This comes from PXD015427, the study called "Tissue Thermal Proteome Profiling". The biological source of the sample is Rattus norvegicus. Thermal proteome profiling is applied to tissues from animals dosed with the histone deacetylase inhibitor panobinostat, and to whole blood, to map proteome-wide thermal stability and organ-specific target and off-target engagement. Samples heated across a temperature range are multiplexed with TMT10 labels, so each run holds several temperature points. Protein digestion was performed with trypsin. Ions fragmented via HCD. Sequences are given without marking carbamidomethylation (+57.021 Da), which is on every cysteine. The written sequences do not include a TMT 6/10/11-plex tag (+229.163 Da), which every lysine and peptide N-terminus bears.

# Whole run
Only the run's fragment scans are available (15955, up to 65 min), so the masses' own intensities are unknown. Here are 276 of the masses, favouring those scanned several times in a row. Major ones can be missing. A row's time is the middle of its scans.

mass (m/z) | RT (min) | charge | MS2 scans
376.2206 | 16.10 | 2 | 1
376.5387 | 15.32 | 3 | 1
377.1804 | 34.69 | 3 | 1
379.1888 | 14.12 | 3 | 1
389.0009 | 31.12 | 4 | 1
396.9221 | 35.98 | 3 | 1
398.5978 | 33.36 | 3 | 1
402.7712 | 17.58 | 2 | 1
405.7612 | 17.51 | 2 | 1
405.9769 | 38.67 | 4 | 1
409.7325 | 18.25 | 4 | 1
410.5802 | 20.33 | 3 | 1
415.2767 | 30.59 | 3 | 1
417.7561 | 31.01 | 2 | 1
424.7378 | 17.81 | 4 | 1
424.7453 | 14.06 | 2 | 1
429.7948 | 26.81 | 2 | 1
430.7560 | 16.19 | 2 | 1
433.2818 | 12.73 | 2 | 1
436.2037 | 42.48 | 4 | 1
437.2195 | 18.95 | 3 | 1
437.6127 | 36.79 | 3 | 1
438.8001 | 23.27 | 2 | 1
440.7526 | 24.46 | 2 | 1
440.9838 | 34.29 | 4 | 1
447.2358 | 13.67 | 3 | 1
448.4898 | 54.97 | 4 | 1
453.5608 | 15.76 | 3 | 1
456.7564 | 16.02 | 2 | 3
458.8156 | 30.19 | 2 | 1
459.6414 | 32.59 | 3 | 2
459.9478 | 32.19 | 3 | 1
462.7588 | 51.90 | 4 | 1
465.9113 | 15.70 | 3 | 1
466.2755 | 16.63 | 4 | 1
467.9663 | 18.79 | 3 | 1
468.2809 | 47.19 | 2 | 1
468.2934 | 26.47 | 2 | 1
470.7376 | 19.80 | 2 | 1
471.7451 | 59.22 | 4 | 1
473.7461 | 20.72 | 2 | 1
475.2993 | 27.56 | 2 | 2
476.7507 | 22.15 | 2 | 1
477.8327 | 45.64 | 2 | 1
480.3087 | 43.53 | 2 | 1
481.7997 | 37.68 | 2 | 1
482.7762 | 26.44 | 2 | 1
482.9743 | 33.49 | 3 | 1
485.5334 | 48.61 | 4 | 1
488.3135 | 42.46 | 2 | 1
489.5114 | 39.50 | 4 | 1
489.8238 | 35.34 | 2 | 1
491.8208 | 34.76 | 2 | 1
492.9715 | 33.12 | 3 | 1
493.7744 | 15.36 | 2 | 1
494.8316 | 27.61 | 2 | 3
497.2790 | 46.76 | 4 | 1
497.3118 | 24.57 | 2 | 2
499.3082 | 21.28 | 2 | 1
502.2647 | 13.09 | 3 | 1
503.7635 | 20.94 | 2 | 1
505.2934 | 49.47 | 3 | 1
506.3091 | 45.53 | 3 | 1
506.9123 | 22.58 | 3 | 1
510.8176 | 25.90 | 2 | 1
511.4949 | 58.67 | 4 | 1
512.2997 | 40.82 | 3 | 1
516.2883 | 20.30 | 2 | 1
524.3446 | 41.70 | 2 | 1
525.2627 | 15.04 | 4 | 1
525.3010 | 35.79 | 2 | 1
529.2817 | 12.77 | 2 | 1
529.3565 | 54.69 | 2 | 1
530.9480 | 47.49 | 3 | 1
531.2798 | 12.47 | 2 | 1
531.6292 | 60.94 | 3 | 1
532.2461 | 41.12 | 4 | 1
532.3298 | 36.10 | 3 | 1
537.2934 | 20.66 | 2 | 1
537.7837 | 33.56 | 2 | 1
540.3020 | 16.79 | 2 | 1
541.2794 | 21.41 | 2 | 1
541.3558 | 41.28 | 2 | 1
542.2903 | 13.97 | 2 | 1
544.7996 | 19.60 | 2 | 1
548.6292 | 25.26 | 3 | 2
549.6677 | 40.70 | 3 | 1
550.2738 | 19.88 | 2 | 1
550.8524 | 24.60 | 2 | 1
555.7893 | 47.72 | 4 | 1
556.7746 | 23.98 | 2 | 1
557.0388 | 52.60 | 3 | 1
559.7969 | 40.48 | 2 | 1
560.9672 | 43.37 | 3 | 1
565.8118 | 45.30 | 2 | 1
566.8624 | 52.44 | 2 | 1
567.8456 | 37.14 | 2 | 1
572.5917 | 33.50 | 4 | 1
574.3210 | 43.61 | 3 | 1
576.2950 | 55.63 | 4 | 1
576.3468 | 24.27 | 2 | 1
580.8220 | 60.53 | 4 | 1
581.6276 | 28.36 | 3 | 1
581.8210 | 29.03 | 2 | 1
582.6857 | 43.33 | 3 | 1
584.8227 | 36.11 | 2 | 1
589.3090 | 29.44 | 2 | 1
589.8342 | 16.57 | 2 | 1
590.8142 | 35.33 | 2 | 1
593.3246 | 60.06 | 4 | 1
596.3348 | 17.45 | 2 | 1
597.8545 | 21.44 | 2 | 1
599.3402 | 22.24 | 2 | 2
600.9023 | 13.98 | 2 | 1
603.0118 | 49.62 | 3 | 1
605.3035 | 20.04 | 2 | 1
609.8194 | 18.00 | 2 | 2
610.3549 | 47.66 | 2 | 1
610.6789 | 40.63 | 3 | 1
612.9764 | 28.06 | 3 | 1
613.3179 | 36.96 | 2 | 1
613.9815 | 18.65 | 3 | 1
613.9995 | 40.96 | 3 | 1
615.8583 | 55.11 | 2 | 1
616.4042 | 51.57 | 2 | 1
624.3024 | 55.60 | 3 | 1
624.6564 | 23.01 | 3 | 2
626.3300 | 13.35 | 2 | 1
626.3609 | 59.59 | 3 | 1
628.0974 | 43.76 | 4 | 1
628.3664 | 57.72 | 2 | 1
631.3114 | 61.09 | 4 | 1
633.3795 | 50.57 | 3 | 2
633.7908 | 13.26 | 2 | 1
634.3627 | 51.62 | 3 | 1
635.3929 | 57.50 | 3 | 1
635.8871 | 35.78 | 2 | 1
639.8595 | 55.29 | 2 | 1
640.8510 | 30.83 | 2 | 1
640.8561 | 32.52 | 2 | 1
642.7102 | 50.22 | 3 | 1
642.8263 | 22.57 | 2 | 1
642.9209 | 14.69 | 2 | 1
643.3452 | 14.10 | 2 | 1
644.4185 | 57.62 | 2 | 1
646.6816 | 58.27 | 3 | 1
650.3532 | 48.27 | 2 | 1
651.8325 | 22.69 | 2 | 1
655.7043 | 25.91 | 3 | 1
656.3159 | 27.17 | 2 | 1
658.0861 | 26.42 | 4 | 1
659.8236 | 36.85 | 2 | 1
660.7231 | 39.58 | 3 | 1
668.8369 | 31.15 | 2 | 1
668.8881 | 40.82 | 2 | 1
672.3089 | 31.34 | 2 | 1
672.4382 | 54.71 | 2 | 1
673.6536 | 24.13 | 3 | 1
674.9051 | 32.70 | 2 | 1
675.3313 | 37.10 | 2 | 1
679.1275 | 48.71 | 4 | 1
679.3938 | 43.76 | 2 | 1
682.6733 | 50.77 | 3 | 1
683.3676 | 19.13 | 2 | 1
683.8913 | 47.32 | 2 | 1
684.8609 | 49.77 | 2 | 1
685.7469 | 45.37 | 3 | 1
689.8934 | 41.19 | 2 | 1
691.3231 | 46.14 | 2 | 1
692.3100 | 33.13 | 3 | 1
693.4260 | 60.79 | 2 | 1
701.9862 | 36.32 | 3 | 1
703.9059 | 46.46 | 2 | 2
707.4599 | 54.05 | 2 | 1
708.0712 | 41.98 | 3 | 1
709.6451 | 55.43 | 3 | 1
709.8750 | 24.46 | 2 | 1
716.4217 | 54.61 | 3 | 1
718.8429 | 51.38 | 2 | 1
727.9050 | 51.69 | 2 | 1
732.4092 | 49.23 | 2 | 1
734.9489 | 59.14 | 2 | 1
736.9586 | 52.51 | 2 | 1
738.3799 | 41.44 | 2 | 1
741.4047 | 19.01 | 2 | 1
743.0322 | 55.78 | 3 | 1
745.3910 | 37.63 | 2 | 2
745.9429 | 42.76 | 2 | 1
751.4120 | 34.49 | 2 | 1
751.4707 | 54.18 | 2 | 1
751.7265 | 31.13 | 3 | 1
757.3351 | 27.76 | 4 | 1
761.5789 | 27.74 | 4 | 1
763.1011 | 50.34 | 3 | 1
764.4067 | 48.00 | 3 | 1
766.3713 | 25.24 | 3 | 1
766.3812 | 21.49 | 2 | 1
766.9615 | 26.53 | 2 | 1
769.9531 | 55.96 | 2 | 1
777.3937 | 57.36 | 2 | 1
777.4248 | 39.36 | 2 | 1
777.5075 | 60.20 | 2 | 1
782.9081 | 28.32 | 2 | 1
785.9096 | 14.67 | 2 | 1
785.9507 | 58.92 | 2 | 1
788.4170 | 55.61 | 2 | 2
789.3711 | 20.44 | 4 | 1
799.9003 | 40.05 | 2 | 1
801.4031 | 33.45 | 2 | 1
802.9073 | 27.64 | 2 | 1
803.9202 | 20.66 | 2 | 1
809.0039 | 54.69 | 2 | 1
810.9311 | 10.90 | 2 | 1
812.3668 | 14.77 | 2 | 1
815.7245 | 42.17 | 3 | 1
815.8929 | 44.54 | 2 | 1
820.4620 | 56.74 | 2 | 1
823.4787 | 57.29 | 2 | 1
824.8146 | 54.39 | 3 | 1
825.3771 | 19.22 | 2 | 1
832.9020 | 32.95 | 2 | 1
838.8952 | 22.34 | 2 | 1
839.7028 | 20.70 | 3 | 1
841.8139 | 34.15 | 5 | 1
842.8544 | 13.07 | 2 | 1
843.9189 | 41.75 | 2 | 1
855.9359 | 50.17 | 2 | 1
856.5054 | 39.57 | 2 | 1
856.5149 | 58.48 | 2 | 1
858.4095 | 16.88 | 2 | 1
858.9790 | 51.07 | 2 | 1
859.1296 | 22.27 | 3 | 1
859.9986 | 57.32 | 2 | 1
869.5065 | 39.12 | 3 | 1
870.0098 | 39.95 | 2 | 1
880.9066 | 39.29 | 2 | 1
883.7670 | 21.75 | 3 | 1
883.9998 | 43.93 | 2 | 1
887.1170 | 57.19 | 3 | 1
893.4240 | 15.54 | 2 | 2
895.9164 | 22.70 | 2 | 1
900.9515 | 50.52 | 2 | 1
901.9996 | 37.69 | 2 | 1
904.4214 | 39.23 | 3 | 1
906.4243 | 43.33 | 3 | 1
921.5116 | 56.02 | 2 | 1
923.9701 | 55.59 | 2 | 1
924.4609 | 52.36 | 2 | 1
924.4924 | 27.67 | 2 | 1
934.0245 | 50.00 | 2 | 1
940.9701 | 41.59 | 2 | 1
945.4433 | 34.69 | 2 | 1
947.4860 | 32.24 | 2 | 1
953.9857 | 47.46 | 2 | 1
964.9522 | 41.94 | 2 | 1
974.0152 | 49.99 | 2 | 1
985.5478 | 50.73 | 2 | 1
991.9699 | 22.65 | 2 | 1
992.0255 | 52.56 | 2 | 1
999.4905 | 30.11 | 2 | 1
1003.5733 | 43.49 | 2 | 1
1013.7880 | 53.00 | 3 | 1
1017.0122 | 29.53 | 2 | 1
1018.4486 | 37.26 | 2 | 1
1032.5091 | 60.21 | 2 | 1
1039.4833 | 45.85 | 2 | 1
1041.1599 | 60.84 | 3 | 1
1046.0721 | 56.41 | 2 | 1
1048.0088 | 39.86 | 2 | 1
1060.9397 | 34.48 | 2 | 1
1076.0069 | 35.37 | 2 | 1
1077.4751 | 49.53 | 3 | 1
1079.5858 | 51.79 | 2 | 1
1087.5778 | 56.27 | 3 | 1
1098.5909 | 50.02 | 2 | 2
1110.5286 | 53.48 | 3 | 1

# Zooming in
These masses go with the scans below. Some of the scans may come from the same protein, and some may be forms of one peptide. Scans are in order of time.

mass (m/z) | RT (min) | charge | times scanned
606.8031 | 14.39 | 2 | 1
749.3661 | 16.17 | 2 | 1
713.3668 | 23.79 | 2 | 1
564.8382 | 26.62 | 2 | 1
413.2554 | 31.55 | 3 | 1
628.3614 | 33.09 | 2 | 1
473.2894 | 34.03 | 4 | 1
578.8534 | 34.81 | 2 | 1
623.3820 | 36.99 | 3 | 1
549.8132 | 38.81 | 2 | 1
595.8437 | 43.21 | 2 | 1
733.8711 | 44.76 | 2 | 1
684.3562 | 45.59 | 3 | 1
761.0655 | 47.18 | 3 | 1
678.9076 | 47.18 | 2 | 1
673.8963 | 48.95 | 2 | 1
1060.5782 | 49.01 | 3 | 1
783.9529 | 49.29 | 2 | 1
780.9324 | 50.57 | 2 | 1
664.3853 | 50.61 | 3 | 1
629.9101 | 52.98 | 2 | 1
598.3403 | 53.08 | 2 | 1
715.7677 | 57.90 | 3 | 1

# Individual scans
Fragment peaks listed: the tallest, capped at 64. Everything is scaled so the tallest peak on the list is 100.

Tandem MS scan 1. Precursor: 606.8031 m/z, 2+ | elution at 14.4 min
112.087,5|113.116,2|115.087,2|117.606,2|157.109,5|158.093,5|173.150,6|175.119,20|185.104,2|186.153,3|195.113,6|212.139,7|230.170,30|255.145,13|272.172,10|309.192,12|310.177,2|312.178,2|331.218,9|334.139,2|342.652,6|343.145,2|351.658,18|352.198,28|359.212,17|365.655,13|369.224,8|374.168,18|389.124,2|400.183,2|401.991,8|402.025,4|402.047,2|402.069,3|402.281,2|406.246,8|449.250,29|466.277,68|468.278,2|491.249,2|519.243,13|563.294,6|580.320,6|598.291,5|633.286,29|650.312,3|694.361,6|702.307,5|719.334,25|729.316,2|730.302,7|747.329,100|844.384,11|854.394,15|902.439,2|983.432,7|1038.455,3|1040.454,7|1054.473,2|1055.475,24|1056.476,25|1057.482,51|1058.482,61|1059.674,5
Peak annotations:
175.119	y1
272.172	y2
369.224	y3
466.277	y4
580.320	y5
694.361	y6
854.394	y7
359.212	b1
519.243	b2
633.286	b3
747.329	b4
844.384	b5
157.109	y1-H2O
158.093	y1-NH3
255.145	y2-NH3
352.198	y3-NH3
449.250	y4-NH3
563.294	y5-NH3
729.316	b4-H2O
730.302	b4-NH3
331.218	a1
491.249	a2
719.334	a4
598.291	parent-NH3++
195.113	int PP
389.124	int CNN
112.087	immonium R-NH3
230.170	whole tag
Best candidate: ECNNPPPR, probability 99%

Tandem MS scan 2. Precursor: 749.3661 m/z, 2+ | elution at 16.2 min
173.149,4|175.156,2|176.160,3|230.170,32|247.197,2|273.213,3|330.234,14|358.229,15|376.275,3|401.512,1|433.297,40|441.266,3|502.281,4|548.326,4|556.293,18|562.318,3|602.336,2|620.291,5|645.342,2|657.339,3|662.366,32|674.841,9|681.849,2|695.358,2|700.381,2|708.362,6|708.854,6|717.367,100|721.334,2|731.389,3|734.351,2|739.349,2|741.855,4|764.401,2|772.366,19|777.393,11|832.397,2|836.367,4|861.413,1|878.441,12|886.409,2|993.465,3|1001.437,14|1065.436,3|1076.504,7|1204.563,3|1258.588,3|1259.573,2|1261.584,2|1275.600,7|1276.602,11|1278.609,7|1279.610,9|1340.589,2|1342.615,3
Peak annotations:
376.275	y1
433.297	y2
548.326	y3
662.366	y4
777.393	y5
878.441	y6
993.465	y7
358.229	b1
620.291	b3
721.334	b4
836.367	b5
1065.436	b7
645.342	y4-NH3
861.413	y6-NH3
1076.504	y8-CH4SO
441.266	b2-CH4SO
556.293	b3-CH4SO
657.339	b4-CH4SO
772.366	b5-CH4SO
886.409	b6-CH4SO
1001.437	b7-CH4SO
330.234	a1
717.367	parent-CH4SO++
230.170	whole tag
Best candidate: QM(+15.99)DTN(+0.98)NDGK, probability 99%

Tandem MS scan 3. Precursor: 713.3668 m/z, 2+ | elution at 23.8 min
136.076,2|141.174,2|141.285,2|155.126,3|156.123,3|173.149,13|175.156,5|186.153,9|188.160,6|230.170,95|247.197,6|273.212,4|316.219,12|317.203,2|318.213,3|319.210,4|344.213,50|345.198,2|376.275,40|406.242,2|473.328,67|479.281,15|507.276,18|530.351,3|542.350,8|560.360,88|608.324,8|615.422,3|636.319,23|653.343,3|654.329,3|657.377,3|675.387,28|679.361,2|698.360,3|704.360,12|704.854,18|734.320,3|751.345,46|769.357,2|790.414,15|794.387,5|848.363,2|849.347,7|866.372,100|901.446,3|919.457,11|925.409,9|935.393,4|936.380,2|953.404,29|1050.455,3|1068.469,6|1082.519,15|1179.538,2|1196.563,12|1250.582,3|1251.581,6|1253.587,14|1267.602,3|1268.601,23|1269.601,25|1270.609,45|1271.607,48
Peak annotations:
376.275	y1
473.328	y2
560.360	y3
675.387	y4
790.414	y5
919.457	y6
1082.519	y7
344.213	b1
507.276	b2
636.319	b3
751.345	b4
866.372	b5
953.404	b6
1050.455	b7
542.350	y3-H2O
657.377	y4-H2O
901.446	y6-H2O
734.320	b4-NH3
848.363	b5-H2O
849.347	b5-NH3
935.393	b6-H2O
936.380	b6-NH3
316.219	a1
479.281	a2
608.324	a3
925.409	a6
704.360	parent-H2O++
704.854	parent-NH3++
136.076	immonium Y
230.170	whole tag
Best candidate: NYEDDSPK, probability 99%

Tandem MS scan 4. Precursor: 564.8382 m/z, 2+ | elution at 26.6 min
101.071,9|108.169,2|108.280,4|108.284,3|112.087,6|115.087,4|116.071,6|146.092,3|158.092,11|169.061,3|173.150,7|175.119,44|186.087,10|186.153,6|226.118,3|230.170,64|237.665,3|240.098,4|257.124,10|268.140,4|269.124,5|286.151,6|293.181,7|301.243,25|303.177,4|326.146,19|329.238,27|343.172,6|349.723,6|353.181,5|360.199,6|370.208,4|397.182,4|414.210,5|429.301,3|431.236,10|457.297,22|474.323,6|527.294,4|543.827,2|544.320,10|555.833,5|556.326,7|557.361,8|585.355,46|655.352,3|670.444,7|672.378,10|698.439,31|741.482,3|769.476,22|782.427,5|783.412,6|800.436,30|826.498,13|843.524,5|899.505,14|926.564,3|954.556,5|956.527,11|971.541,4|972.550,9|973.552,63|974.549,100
Peak annotations:
175.119	y1
303.177	y2
360.199	y3
431.236	y4
544.320	y5
672.378	y6
800.436	y7
329.238	b1
457.297	b2
585.355	b3
698.439	b4
769.476	b5
826.498	b6
954.556	b7
158.092	y1-NH3
286.151	y2-NH3
343.172	y3-NH3
414.210	y4-NH3
527.294	y5-NH3
655.352	y6-NH3
783.412	y7-NH3
301.243	a1
429.301	a2
557.361	a3
670.444	a4
741.482	a5
926.564	a7
555.833	parent-H2O++
556.326	parent-NH3++
186.087	int GQ
257.124	int QQ
370.208	int QQL
101.071	immonium Q
112.087	immonium R-NH3
230.170	whole tag
Best candidate: VQQLAGQR, probability 99%

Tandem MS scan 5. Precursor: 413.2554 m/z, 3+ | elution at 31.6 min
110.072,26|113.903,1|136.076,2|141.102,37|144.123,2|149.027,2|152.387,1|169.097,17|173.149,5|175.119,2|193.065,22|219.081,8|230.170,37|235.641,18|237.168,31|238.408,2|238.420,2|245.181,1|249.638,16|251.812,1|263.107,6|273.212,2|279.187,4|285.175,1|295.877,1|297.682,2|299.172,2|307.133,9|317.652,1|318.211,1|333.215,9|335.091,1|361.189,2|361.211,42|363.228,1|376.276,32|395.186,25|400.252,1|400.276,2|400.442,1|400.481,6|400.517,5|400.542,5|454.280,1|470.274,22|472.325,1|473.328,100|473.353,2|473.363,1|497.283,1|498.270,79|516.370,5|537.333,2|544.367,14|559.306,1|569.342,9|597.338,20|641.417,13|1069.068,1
Peak annotations:
376.276	y1
473.328	y2
237.168	y2++
544.367	y3
641.417	y4
361.211	b1
498.270	b2
249.638	b2++
597.338	b3
299.172	b3++
333.215	a1
470.274	a2
569.342	a3
141.102	int PA-CO
169.097	int PA
110.072	immonium H
230.170	whole tag
Best candidate: MHVPAPK, probability 99%

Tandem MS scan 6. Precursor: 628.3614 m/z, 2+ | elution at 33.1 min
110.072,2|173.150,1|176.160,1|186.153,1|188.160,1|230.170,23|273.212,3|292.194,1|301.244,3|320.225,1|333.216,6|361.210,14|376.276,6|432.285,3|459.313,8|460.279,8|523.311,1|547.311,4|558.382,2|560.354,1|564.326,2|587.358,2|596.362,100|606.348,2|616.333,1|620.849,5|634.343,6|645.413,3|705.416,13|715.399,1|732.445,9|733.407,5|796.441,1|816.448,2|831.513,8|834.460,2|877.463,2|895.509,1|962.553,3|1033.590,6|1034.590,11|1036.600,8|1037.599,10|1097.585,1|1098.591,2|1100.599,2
Peak annotations:
376.276	y1
523.311	y2
796.441	y5
895.509	y6
361.210	b1
460.279	b2
547.311	b3
634.343	b4
733.407	b5
459.313	y2-CH4SO
558.382	y3-CH4SO
645.413	y4-CH4SO
732.445	y5-CH4SO
831.513	y6-CH4SO
616.333	b4-H2O
715.399	b5-H2O
816.448	b6-CH4SO
333.216	a1
432.285	a2
606.348	a4
705.416	a5
596.362	parent-CH4SO++
230.170	whole tag
Best candidate: MVSSVM(+15.99)K, probability 99%

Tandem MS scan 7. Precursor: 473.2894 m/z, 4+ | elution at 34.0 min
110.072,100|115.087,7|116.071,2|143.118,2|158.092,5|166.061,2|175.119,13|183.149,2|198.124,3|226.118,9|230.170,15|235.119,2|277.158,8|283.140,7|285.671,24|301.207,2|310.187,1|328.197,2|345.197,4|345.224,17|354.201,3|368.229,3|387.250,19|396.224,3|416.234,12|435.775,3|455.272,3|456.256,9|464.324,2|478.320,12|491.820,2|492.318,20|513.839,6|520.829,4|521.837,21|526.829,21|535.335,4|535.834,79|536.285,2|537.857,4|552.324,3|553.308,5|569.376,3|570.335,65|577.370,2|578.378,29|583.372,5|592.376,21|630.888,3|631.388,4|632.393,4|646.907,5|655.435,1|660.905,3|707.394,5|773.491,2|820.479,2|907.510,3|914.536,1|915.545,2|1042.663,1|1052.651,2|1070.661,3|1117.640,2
Peak annotations:
175.119	y1
345.224	y3
570.335	y5
285.671	y5++
707.394	y6
354.201	y6++
820.479	y7
907.510	y8
1117.640	y10
301.207	b1
416.234	b2
773.491	b3
387.250	b3++
435.775	b4++
492.318	b5++
1070.661	b6
535.834	b6++
592.376	b7++
660.905	b8++
158.092	y1-NH3
328.197	y3-NH3
455.272	y4-H2O
456.256	y4-NH3
553.308	y5-NH3
277.158	y5-NH3++
1052.651	b6-H2O
526.829	b6-H2O++
583.372	b7-H2O++
1042.663	a6
198.124	int PQ-CO
226.118	int PQ
235.119	int HP
283.140	int PQG
396.224	int PQGI
655.435	int KPLS
110.072	immonium H
230.170	whole tag
Best candidate: ADKPLSIHPQGIR, probability 99%

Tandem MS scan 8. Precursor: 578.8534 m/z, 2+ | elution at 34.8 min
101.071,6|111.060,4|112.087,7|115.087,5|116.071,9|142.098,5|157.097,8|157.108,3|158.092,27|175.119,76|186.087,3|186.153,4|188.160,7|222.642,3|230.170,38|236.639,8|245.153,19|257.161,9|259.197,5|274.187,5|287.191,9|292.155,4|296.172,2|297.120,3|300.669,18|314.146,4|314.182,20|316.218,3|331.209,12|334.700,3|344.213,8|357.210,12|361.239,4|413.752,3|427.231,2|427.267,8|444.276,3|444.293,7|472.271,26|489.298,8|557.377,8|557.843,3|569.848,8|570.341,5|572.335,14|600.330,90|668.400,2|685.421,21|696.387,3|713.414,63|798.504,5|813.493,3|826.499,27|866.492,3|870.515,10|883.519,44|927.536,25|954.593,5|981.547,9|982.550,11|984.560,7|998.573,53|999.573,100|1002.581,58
Peak annotations:
175.119	y1
274.187	y2
331.209	y3
444.293	y4
557.377	y5
813.493	y7
870.515	y8
287.191	b1
344.213	b2
472.271	b3
600.330	b4
713.414	b5
826.499	b6
883.519	b7
157.108	y1-H2O
158.092	y1-NH3
257.161	y2-NH3
314.182	y3-NH3
427.267	y4-NH3
696.387	b5-NH3
866.492	b7-NH3
259.197	a1
316.218	a2
444.276	a3
572.335	a4
685.421	a5
798.504	a6
569.848	parent-H2O++
570.341	parent-NH3++
157.097	int GV
186.087	int GQ
314.146	int GQQ
427.231	int GQQL
101.071	immonium Q
112.087	immonium R-NH3
230.170	whole tag
Best candidate: GGQQLLGVR, probability 99%

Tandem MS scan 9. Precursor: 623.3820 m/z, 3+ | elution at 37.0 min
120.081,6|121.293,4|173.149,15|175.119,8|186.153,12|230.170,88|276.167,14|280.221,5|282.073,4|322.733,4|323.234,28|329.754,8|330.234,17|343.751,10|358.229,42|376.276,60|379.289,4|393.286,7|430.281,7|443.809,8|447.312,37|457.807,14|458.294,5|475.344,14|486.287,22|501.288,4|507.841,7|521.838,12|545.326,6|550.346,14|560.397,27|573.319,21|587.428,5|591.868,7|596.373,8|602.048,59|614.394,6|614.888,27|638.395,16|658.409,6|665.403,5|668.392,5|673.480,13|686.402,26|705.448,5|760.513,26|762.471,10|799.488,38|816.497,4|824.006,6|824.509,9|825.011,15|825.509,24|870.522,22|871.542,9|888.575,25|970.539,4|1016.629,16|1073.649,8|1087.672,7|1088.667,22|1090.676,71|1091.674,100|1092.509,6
Peak annotations:
376.276	y1
475.344	y2
587.428	b1
343.751	b2++
393.286	b3++
457.807	b4++
521.838	b5++
550.346	b6++
705.448	y4-CH4SO
762.471	y5-CH4SO
602.048	parent-CH4SO+++
120.081	immonium F
230.170	whole tag
Best candidate: KVVEQGM(+15.99)FVK, probability 90%

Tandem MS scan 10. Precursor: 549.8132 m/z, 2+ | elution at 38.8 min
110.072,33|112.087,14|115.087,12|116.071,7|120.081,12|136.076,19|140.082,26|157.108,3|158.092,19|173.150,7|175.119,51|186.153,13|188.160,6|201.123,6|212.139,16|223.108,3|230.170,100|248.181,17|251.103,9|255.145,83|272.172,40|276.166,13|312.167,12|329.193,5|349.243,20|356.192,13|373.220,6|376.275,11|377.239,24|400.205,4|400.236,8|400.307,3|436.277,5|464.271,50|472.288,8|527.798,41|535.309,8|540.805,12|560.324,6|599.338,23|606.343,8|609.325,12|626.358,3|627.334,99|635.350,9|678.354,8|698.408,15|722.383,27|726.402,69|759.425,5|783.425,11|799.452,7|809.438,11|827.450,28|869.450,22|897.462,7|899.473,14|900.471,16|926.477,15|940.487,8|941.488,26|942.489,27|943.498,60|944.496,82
Peak annotations:
175.119	y1
272.172	y2
373.220	y3
472.288	y4
635.350	y5
722.383	y6
377.239	b1
464.271	b2
627.334	b3
726.402	b4
827.450	b5
157.108	y1-H2O
158.092	y1-NH3
255.145	y2-NH3
356.192	y3-NH3
609.325	b3-H2O
809.438	b5-H2O
349.243	a1
436.277	a2
599.338	a3
698.408	a4
799.452	a5
540.805	parent-H2O++
201.123	int VT
223.108	int SY-CO
251.103	int SY
112.087	immonium R-NH3
120.081	immonium F
136.076	immonium Y
230.170	whole tag
Best candidate: FSYVTPR, probability 99%

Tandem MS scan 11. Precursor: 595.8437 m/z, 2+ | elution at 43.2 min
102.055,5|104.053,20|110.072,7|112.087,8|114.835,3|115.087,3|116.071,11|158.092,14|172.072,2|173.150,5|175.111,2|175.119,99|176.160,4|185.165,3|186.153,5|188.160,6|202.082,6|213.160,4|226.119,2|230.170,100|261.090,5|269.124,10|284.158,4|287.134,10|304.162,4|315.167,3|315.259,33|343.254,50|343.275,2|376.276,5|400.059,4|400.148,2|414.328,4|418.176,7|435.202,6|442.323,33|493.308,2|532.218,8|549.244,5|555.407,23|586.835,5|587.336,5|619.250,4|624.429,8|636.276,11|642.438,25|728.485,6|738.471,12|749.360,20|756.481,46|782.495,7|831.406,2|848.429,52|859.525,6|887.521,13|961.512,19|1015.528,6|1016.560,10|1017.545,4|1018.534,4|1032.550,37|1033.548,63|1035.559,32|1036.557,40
Peak annotations:
175.119	y1
304.162	y2
435.202	y3
549.244	y4
636.276	y5
749.360	y6
848.429	y7
343.254	b1
442.323	b2
555.407	b3
642.438	b4
756.481	b5
887.521	b6
1016.560	b7
158.092	y1-NH3
287.134	y2-NH3
418.176	y3-NH3
532.218	y4-NH3
619.250	y5-NH3
831.406	y7-NH3
624.429	b4-H2O
738.471	b5-H2O
315.259	a1
414.328	a2
728.485	a5
859.525	a6
586.835	parent-H2O++
185.165	int VL-CO
202.082	int SN
213.160	int VL
261.090	int ME
315.167	int LSN
102.055	immonium E
104.053	immonium M
112.087	immonium R-NH3
230.170	whole tag
587.336	parent-H2O++ M+1
Best candidate: IVLSNMER, probability 99%

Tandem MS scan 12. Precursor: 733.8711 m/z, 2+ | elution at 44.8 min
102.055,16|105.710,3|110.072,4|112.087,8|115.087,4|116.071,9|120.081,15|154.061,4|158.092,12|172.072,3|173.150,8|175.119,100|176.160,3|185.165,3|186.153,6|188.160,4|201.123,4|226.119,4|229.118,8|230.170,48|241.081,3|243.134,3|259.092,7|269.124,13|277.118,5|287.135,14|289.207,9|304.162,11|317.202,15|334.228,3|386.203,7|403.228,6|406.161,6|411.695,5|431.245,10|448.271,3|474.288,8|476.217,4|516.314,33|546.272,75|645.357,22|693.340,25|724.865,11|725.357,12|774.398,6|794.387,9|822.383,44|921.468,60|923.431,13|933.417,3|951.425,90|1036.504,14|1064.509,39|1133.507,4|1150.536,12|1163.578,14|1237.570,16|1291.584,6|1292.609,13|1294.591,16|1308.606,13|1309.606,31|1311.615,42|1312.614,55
Peak annotations:
175.119	y1
304.162	y2
403.228	y3
516.314	y4
645.357	y5
774.398	y6
921.468	y7
1036.504	y8
1150.536	y9
317.202	b1
431.245	b2
546.272	b3
693.340	b4
822.383	b5
951.425	b6
1064.509	b7
1163.578	b8
1292.609	b9
158.092	y1-NH3
287.135	y2-NH3
386.203	y3-NH3
1133.507	y9-NH3
933.417	b6-H2O
289.207	a1
794.387	a5
923.431	a6
724.865	parent-H2O++
725.357	parent-NH3++
201.123	int VE-CO
229.118	int VE
241.081	int EE-H2O
243.134	int EL
259.092	int EE
277.118	int FE
406.161	int FEE
102.055	immonium E
112.087	immonium R-NH3
120.081	immonium F
230.170	whole tag
Best candidate: SNDFEELVER, probability 99%

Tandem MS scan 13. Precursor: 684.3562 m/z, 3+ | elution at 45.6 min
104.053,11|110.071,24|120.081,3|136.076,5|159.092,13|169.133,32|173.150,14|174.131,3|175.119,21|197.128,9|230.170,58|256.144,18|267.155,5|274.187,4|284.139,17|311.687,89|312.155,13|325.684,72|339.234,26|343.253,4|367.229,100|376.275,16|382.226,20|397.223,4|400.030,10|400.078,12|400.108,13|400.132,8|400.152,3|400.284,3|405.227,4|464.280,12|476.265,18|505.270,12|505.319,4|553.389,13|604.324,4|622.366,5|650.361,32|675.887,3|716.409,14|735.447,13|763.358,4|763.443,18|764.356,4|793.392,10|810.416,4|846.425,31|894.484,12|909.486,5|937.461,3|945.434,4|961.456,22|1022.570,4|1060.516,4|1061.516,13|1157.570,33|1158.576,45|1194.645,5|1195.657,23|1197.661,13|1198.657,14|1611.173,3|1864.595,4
Peak annotations:
175.119	y1
274.187	y2
405.227	y3
476.265	y4
604.324	y5
846.425	y7
961.456	y8
1060.516	y9
1157.570	y10
367.229	b1
464.280	b2
650.361	b3
325.684	b3++
763.443	b4
382.226	b4++
894.484	b5
339.234	a1
622.366	a3
735.447	a4
169.133	int PV-CO
197.128	int PV
256.144	int PW-CO
284.139	int PW
312.155	int PVD
397.223	int PWI
104.053	immonium M
110.071	immonium H
159.092	immonium W
230.170	whole tag
1158.576	y10 M+1
Best candidate: HPWIMPVDNQQAMVR, probability 99%

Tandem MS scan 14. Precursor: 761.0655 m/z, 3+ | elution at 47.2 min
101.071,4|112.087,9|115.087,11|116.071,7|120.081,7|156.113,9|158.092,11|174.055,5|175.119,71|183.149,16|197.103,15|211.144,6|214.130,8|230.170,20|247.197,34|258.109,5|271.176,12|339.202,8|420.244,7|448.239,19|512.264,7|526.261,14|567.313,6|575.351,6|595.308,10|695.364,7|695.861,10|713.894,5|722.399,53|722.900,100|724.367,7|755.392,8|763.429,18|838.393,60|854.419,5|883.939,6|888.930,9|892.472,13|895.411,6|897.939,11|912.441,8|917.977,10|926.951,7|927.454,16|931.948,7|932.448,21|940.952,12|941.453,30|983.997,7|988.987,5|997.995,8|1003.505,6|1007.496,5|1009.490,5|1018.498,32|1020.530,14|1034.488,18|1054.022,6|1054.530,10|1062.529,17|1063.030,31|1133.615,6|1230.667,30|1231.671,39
Peak annotations:
175.119	y1
575.351	y5
763.429	y7
892.472	y8
1020.530	y9
1133.615	y10
567.313	y10++
1230.667	y11
722.399	y13++
448.239	b1
595.308	b2
838.393	b4
895.411	b5
526.261	b6++
695.364	b9++
940.952	b14++
158.092	y1-NH3
271.176	y2-NH3
1003.505	y9-NH3
1034.488	b6-NH3
888.930	b13-NH3++
931.948	b14-H2O++
988.987	b15-NH3++
420.244	a1
755.392	parent-NH3+++
183.149	int PL-CO
211.144	int PL
214.130	int GR
258.109	int QE
339.202	int PLQ
101.071	immonium Q
112.087	immonium R-NH3
120.081	immonium F
230.170	whole tag
695.861	b9++ M+1
1231.671	y11 M+1
Best candidate: W(+31.99)FQDGRPLQESTSSILR, probability 90%

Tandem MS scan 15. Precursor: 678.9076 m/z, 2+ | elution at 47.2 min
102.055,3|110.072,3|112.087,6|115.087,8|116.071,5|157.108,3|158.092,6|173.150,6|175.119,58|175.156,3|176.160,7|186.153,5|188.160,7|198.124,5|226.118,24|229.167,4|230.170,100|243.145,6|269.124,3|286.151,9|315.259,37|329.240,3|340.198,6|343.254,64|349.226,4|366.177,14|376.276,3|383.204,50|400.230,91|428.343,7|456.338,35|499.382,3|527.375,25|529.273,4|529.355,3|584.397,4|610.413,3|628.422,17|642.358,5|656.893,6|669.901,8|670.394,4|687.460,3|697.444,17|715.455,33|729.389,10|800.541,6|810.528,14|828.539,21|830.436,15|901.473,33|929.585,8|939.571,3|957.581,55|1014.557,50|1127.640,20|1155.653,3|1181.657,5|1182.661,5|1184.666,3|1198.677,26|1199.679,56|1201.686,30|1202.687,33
Peak annotations:
175.119	y1
400.230	y3
529.273	y4
642.358	y5
729.389	y6
830.436	y7
901.473	y8
1014.557	y9
343.254	b1
456.338	b2
527.375	b3
628.422	b4
715.455	b5
828.539	b6
957.581	b7
157.108	y1-H2O
158.092	y1-NH3
286.151	y2-NH3
383.204	y3-NH3
610.413	b4-H2O
697.444	b5-H2O
810.528	b6-H2O
939.571	b7-H2O
315.259	a1
428.343	a2
499.382	a3
687.460	a5
800.541	a6
929.585	a7
669.901	parent-H2O++
670.394	parent-NH3++
198.124	int PQ-CO
226.118	int PQ
102.055	immonium E
112.087	immonium R-NH3
230.170	whole tag
Best candidate: LLATSLEPQR, probability 99%

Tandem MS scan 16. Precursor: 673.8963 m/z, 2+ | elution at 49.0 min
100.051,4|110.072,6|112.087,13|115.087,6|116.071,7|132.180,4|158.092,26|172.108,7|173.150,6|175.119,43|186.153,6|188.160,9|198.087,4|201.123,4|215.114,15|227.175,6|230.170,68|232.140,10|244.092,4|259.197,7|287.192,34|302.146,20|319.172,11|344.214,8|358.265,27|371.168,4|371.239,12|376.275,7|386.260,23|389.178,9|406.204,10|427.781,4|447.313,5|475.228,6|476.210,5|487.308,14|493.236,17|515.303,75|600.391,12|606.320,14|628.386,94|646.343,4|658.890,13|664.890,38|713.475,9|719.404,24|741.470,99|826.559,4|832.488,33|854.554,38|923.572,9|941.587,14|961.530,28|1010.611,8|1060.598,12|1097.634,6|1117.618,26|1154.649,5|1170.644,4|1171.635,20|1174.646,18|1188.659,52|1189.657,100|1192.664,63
Peak annotations:
175.119	y1
232.140	y2
319.172	y3
406.204	y4
493.236	y5
606.320	y6
719.404	y7
832.488	y8
961.530	y9
1060.598	y10
287.192	b1
386.260	b2
515.303	b3
628.386	b4
741.470	b5
854.554	b6
941.587	b7
158.092	y1-NH3
215.114	y2-NH3
302.146	y3-NH3
389.178	y4-NH3
475.228	y5-H2O
476.210	y5-NH3
923.572	b7-H2O
1010.611	b8-H2O
1097.634	b9-H2O
259.197	a1
358.265	a2
487.308	a3
600.391	a4
713.475	a5
826.559	a6
664.890	parent-H2O++
201.123	int LS
227.175	int IL
112.087	immonium R-NH3
230.170	whole tag
Best candidate: GVEILLSSSGR, probability 99%

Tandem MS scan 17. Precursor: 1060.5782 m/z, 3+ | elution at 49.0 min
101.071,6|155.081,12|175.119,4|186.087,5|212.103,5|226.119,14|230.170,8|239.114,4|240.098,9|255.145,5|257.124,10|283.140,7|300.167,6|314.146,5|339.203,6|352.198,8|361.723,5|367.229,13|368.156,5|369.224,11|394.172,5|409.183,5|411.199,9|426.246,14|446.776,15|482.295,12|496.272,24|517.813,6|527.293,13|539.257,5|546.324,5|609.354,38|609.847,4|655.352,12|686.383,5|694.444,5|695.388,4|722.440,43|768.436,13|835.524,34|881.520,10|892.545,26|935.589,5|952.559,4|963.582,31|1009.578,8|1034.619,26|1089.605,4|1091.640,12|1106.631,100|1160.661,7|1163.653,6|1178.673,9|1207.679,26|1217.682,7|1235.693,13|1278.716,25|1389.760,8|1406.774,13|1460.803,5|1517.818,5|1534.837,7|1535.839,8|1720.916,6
Peak annotations:
175.119	y1
369.224	y3
426.246	y4
527.293	y5
655.352	y6
768.436	y7
881.520	y8
952.559	y9
1009.578	y10
1106.631	y11
1207.679	y12
1278.716	y13
1406.774	y14
1534.837	y15
367.229	b1
496.272	b2
609.354	b3
722.440	b4
361.723	b4++
835.524	b5
892.545	b6
446.776	b6++
963.582	b7
482.295	b7++
1034.619	b8
517.813	b8++
1091.640	b9
546.324	b9++
1178.673	b10
1235.693	b11
1389.760	b13
695.388	b13++
1460.803	b14
1517.818	b15
255.145	y2-NH3
352.198	y3-NH3
1089.605	y11-NH3
1160.661	b10-H2O
1217.682	b11-H2O
686.383	b13-H2O++
694.444	a4
935.589	a7
155.081	int GP
186.087	int GQ
212.103	int GPG
226.119	int PGA
257.124	int QQ
283.140	int GPGA
314.146	int GQQ
339.203	int PGAL
411.199	int PGAGQ
539.257	int PGAGQQ
101.071	immonium Q
230.170	whole tag
1535.839	y15 M+1
Best candidate: HELLLGAAGSGPGAGQQQATPGALLQTGPPR, probability 99%

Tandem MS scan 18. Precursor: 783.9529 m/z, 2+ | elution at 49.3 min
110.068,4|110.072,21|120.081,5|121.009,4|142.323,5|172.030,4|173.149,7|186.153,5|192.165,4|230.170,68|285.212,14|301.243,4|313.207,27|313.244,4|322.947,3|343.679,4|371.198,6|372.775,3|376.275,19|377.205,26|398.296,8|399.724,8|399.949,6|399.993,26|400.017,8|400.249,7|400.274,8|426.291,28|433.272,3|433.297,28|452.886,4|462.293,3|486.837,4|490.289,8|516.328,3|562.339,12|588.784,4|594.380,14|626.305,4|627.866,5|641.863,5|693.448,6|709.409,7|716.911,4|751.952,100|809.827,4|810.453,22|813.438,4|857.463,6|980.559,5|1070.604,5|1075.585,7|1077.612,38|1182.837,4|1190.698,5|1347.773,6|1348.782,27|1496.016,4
Peak annotations:
376.275	y1
433.297	y2
562.339	y3
709.409	y4
810.453	y5
980.559	y7
1077.612	y8
1190.698	y9
377.205	b1
490.289	b2
426.291	b2-CH4SO
594.380	b4-CH4SO
693.448	b5-CH4SO
1070.604	b8-CH4SO
462.293	a2
751.952	parent-CH4SO++
120.081	immonium F
230.170	whole tag
Best candidate: M(+15.99)LPAVTFEGK, probability 99%

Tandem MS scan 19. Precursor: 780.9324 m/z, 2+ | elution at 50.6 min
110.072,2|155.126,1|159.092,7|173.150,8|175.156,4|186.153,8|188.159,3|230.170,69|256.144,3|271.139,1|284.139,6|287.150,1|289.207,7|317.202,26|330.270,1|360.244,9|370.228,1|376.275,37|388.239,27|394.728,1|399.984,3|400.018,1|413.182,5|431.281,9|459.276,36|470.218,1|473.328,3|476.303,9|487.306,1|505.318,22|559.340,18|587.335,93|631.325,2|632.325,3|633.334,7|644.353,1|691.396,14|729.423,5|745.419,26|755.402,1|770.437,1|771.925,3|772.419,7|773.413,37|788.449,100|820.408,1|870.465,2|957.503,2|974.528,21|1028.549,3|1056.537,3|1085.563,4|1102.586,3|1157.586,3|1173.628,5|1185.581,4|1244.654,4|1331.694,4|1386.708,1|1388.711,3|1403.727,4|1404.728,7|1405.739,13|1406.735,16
Peak annotations:
376.275	y1
505.318	y2
691.396	y3
788.449	y4
394.728	y4++
974.528	y5
1102.586	y6
1173.628	y7
1244.654	y8
317.202	b1
388.239	b2
459.276	b3
587.335	b4
773.413	b5
870.465	b6
1056.537	b7
1185.581	b8
487.306	y2-H2O
770.437	y4-H2O
957.503	y5-NH3
1085.563	y6-NH3
370.228	b2-H2O
755.402	b5-H2O
289.207	a1
360.244	a2
431.281	a3
559.340	a4
745.419	a5
1028.549	a7
1157.586	a8
771.925	parent-H2O++
772.419	parent-NH3++
256.144	int WP-CO
271.139	int AAQ
284.139	int WP
413.182	int PWE
470.218	int WPW
159.092	immonium W
230.170	whole tag
Best candidate: SAAQWPWEK, probability 99%

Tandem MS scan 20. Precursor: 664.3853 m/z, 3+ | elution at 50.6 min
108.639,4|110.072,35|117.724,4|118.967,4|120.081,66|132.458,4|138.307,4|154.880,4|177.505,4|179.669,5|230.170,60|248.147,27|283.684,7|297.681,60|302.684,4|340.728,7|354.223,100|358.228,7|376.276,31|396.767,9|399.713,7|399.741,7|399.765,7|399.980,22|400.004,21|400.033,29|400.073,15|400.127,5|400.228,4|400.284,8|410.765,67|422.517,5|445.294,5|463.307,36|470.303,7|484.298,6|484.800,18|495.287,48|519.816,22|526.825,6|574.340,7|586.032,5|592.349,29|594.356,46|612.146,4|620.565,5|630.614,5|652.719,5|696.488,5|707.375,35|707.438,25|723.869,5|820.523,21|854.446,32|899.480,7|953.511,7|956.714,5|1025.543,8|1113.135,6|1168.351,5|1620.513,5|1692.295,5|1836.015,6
Peak annotations:
376.276	y1
463.307	y2
592.349	y3
707.375	y4
854.446	y5
953.511	y6
358.228	b1
495.287	b2
248.147	b2++
594.356	b3
297.681	b3++
707.438	b4
354.223	b4++
820.523	b5
410.765	b5++
484.298	b6++
519.816	b7++
445.294	y2-H2O
574.340	y3-H2O
110.072	immonium H
120.081	immonium F
230.170	whole tag
Best candidate: QHVLLFAVFDESK, probability 99%

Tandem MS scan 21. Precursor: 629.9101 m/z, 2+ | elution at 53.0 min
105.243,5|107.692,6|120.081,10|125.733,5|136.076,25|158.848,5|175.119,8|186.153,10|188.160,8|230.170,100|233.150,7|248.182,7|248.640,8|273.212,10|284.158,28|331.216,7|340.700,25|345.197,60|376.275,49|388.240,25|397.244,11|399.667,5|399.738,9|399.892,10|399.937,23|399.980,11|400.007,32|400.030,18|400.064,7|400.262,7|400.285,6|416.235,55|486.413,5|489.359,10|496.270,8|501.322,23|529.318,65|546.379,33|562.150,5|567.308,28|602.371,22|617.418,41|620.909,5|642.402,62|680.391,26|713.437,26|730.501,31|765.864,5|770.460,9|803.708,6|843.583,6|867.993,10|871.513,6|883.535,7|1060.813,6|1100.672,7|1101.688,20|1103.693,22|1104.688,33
Peak annotations:
376.275	y1
489.359	y2
546.379	y3
617.418	y4
730.501	y5
843.583	y6
345.197	b1
416.235	b2
529.318	b3
642.402	b4
713.437	b5
770.460	b6
883.535	b7
388.240	a2
501.322	a3
620.909	parent-H2O++
230.170	whole tag
Best candidate: DALLAGLK, probability 99%

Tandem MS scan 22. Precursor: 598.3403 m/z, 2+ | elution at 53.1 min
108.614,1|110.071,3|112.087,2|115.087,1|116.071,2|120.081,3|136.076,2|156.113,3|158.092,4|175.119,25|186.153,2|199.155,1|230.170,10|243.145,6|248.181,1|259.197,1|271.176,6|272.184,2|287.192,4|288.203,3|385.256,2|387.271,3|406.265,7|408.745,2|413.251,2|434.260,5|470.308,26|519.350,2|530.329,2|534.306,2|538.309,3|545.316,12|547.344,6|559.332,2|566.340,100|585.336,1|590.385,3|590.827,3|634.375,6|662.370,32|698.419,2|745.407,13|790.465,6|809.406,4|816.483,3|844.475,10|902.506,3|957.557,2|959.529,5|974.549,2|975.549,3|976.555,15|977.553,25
Peak annotations:
175.119	y1
288.203	y2
387.271	y3
534.306	y4
287.192	b1
434.260	b2
547.344	b3
662.370	b4
809.406	b5
158.092	y1-NH3
271.176	y2-NH3
470.308	y4-CH4SO
585.336	y5-CH4SO
698.419	y6-CH4SO
745.407	b5-CH4SO
844.475	b6-CH4SO
957.557	b7-CH4SO
259.197	a1
406.265	a2
519.350	a3
634.375	a4
566.340	parent-CH4SO++
112.087	immonium R-NH3
120.081	immonium F
230.170	whole tag
Best candidate: GFLDM(+15.99)VIR, probability 99%

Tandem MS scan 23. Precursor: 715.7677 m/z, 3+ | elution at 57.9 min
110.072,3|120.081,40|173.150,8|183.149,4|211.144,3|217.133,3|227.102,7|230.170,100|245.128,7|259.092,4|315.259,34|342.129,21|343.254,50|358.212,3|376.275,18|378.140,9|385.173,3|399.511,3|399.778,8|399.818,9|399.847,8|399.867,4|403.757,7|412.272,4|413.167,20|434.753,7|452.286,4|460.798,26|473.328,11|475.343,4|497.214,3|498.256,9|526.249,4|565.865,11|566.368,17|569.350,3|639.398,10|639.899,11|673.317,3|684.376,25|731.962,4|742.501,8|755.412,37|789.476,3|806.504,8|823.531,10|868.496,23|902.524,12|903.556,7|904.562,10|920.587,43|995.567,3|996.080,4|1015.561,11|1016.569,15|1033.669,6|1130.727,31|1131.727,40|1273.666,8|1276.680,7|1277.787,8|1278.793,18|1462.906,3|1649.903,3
Peak annotations:
376.275	y1
473.328	y2
823.531	y5
412.272	y5++
920.587	y6
460.798	y6++
1033.669	y7
1130.727	y8
565.865	y8++
1277.787	y9
639.398	y9++
343.254	b1
569.350	b3
684.376	b4
755.412	b5
868.496	b6
1015.561	b7
806.504	y5-NH3
403.757	y5-NH3++
903.556	y6-NH3
452.286	y6-NH3++
315.259	a1
183.149	int PL-CO
211.144	int PL
217.133	int FP-CO
227.102	int PE
245.128	int FP
342.129	int PED
358.212	int IFP
413.167	int PEDA
526.249	int PEDAI
673.317	int PEDAIF
120.081	immonium F
230.170	whole tag
639.899	y9++ M+1
1131.727	y8 M+1
Best candidate: LPEDAIFPLPPPRPK, probability 99%

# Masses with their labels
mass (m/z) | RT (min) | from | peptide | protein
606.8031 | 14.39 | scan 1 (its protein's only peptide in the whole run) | ECNNPPPR | Complement component C7 (A0ABK0M8W6) (rests on one peptide)
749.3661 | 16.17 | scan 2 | QM(+15.99)DTN(+0.98)NDGK | Hpcal1 (or a close relative)
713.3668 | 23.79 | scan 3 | NYEDDSPK | Coagulation factor V (A0A0G2K3W2)
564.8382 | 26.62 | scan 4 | VQQLAGQR | Uap1l1
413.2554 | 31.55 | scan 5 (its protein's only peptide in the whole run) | MHVPAPK | Bop1 (rests on one peptide)
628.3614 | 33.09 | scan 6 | MVSSVM(+15.99)K | Hpcal1 (or a close relative)
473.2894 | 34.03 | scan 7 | ADKPLSIHPQGIR | Coagulation factor V (A0A0G2K3W2)
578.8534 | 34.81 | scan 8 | GGQQLLGVR | Siglec1
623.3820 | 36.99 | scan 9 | KVVEQGM(+15.99)FVK | Usp15
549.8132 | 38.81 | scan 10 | FSYVTPR | Usp15
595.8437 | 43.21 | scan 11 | IVLSNMER | Impa1
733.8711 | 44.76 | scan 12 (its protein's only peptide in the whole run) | SNDFEELVER | Irf4 (rests on one peptide)
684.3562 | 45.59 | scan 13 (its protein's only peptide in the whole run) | HPWIMPVDNQQAMVR | Dapk2 (rests on one peptide)
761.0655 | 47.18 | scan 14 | W(+31.99)FQDGRPLQESTSSILR | Siglec1
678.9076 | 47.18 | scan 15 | LLATSLEPQR | Siglec1
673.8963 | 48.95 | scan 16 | GVEILLSSSGR | Siglec1
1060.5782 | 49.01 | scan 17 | HELLLGAAGSGPGAGQQQATPGALLQTGPPR | Snrnp40
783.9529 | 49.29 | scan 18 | M(+15.99)LPAVTFEGK | Uap1l1
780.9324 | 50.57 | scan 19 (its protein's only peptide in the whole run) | SAAQWPWEK | Poglut1 (rests on one peptide)
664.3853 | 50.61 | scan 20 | QHVLLFAVFDESK | Coagulation factor V (A0A0G2K3W2)
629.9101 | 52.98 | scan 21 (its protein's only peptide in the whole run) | DALLAGLK | Arid2 (rests on one peptide)
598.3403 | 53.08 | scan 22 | GFLDM(+15.99)VIR | Uap1l1
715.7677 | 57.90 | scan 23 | LPEDAIFPLPPPRPK | Gga1

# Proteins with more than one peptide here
- Scans 2 and 6: 2 peptides of Hippocalcin-like protein 1 (Hpcal1, P62749). These scans cover residues 131-137 and 155-163 of its 193 residues. Each could also come from a close relative.
- Scans 3, 7 and 20: 3 peptides of Coagulation factor V (F5, A0A0G2K3W2). These scans cover residues 177-189, 281-293 and 1721-1728 of its 2259 residues.
- Scans 4, 18 and 22: 3 peptides of UDP-N-acetylhexosamine pyrophosphorylase-like protein 1 (Uap1l1, B5DEH4). These scans cover residues 149-156, 201-210 and 339-346 of its 507 residues.
- Scans 8, 14, 15 and 16: 4 peptides of Sialic acid binding Ig like lectin 1 (Siglec1, A0ABK0M248). These scans cover residues 241-251, 831-840, 926-942 and 1120-1128 of its 1700 residues.
- Scans 9 and 10: 2 peptides of Ubiquitin carboxyl-terminal hydrolase 15 (Usp15, Q9R085). These scans cover residues 116-125 and 325-331 of its 952 residues.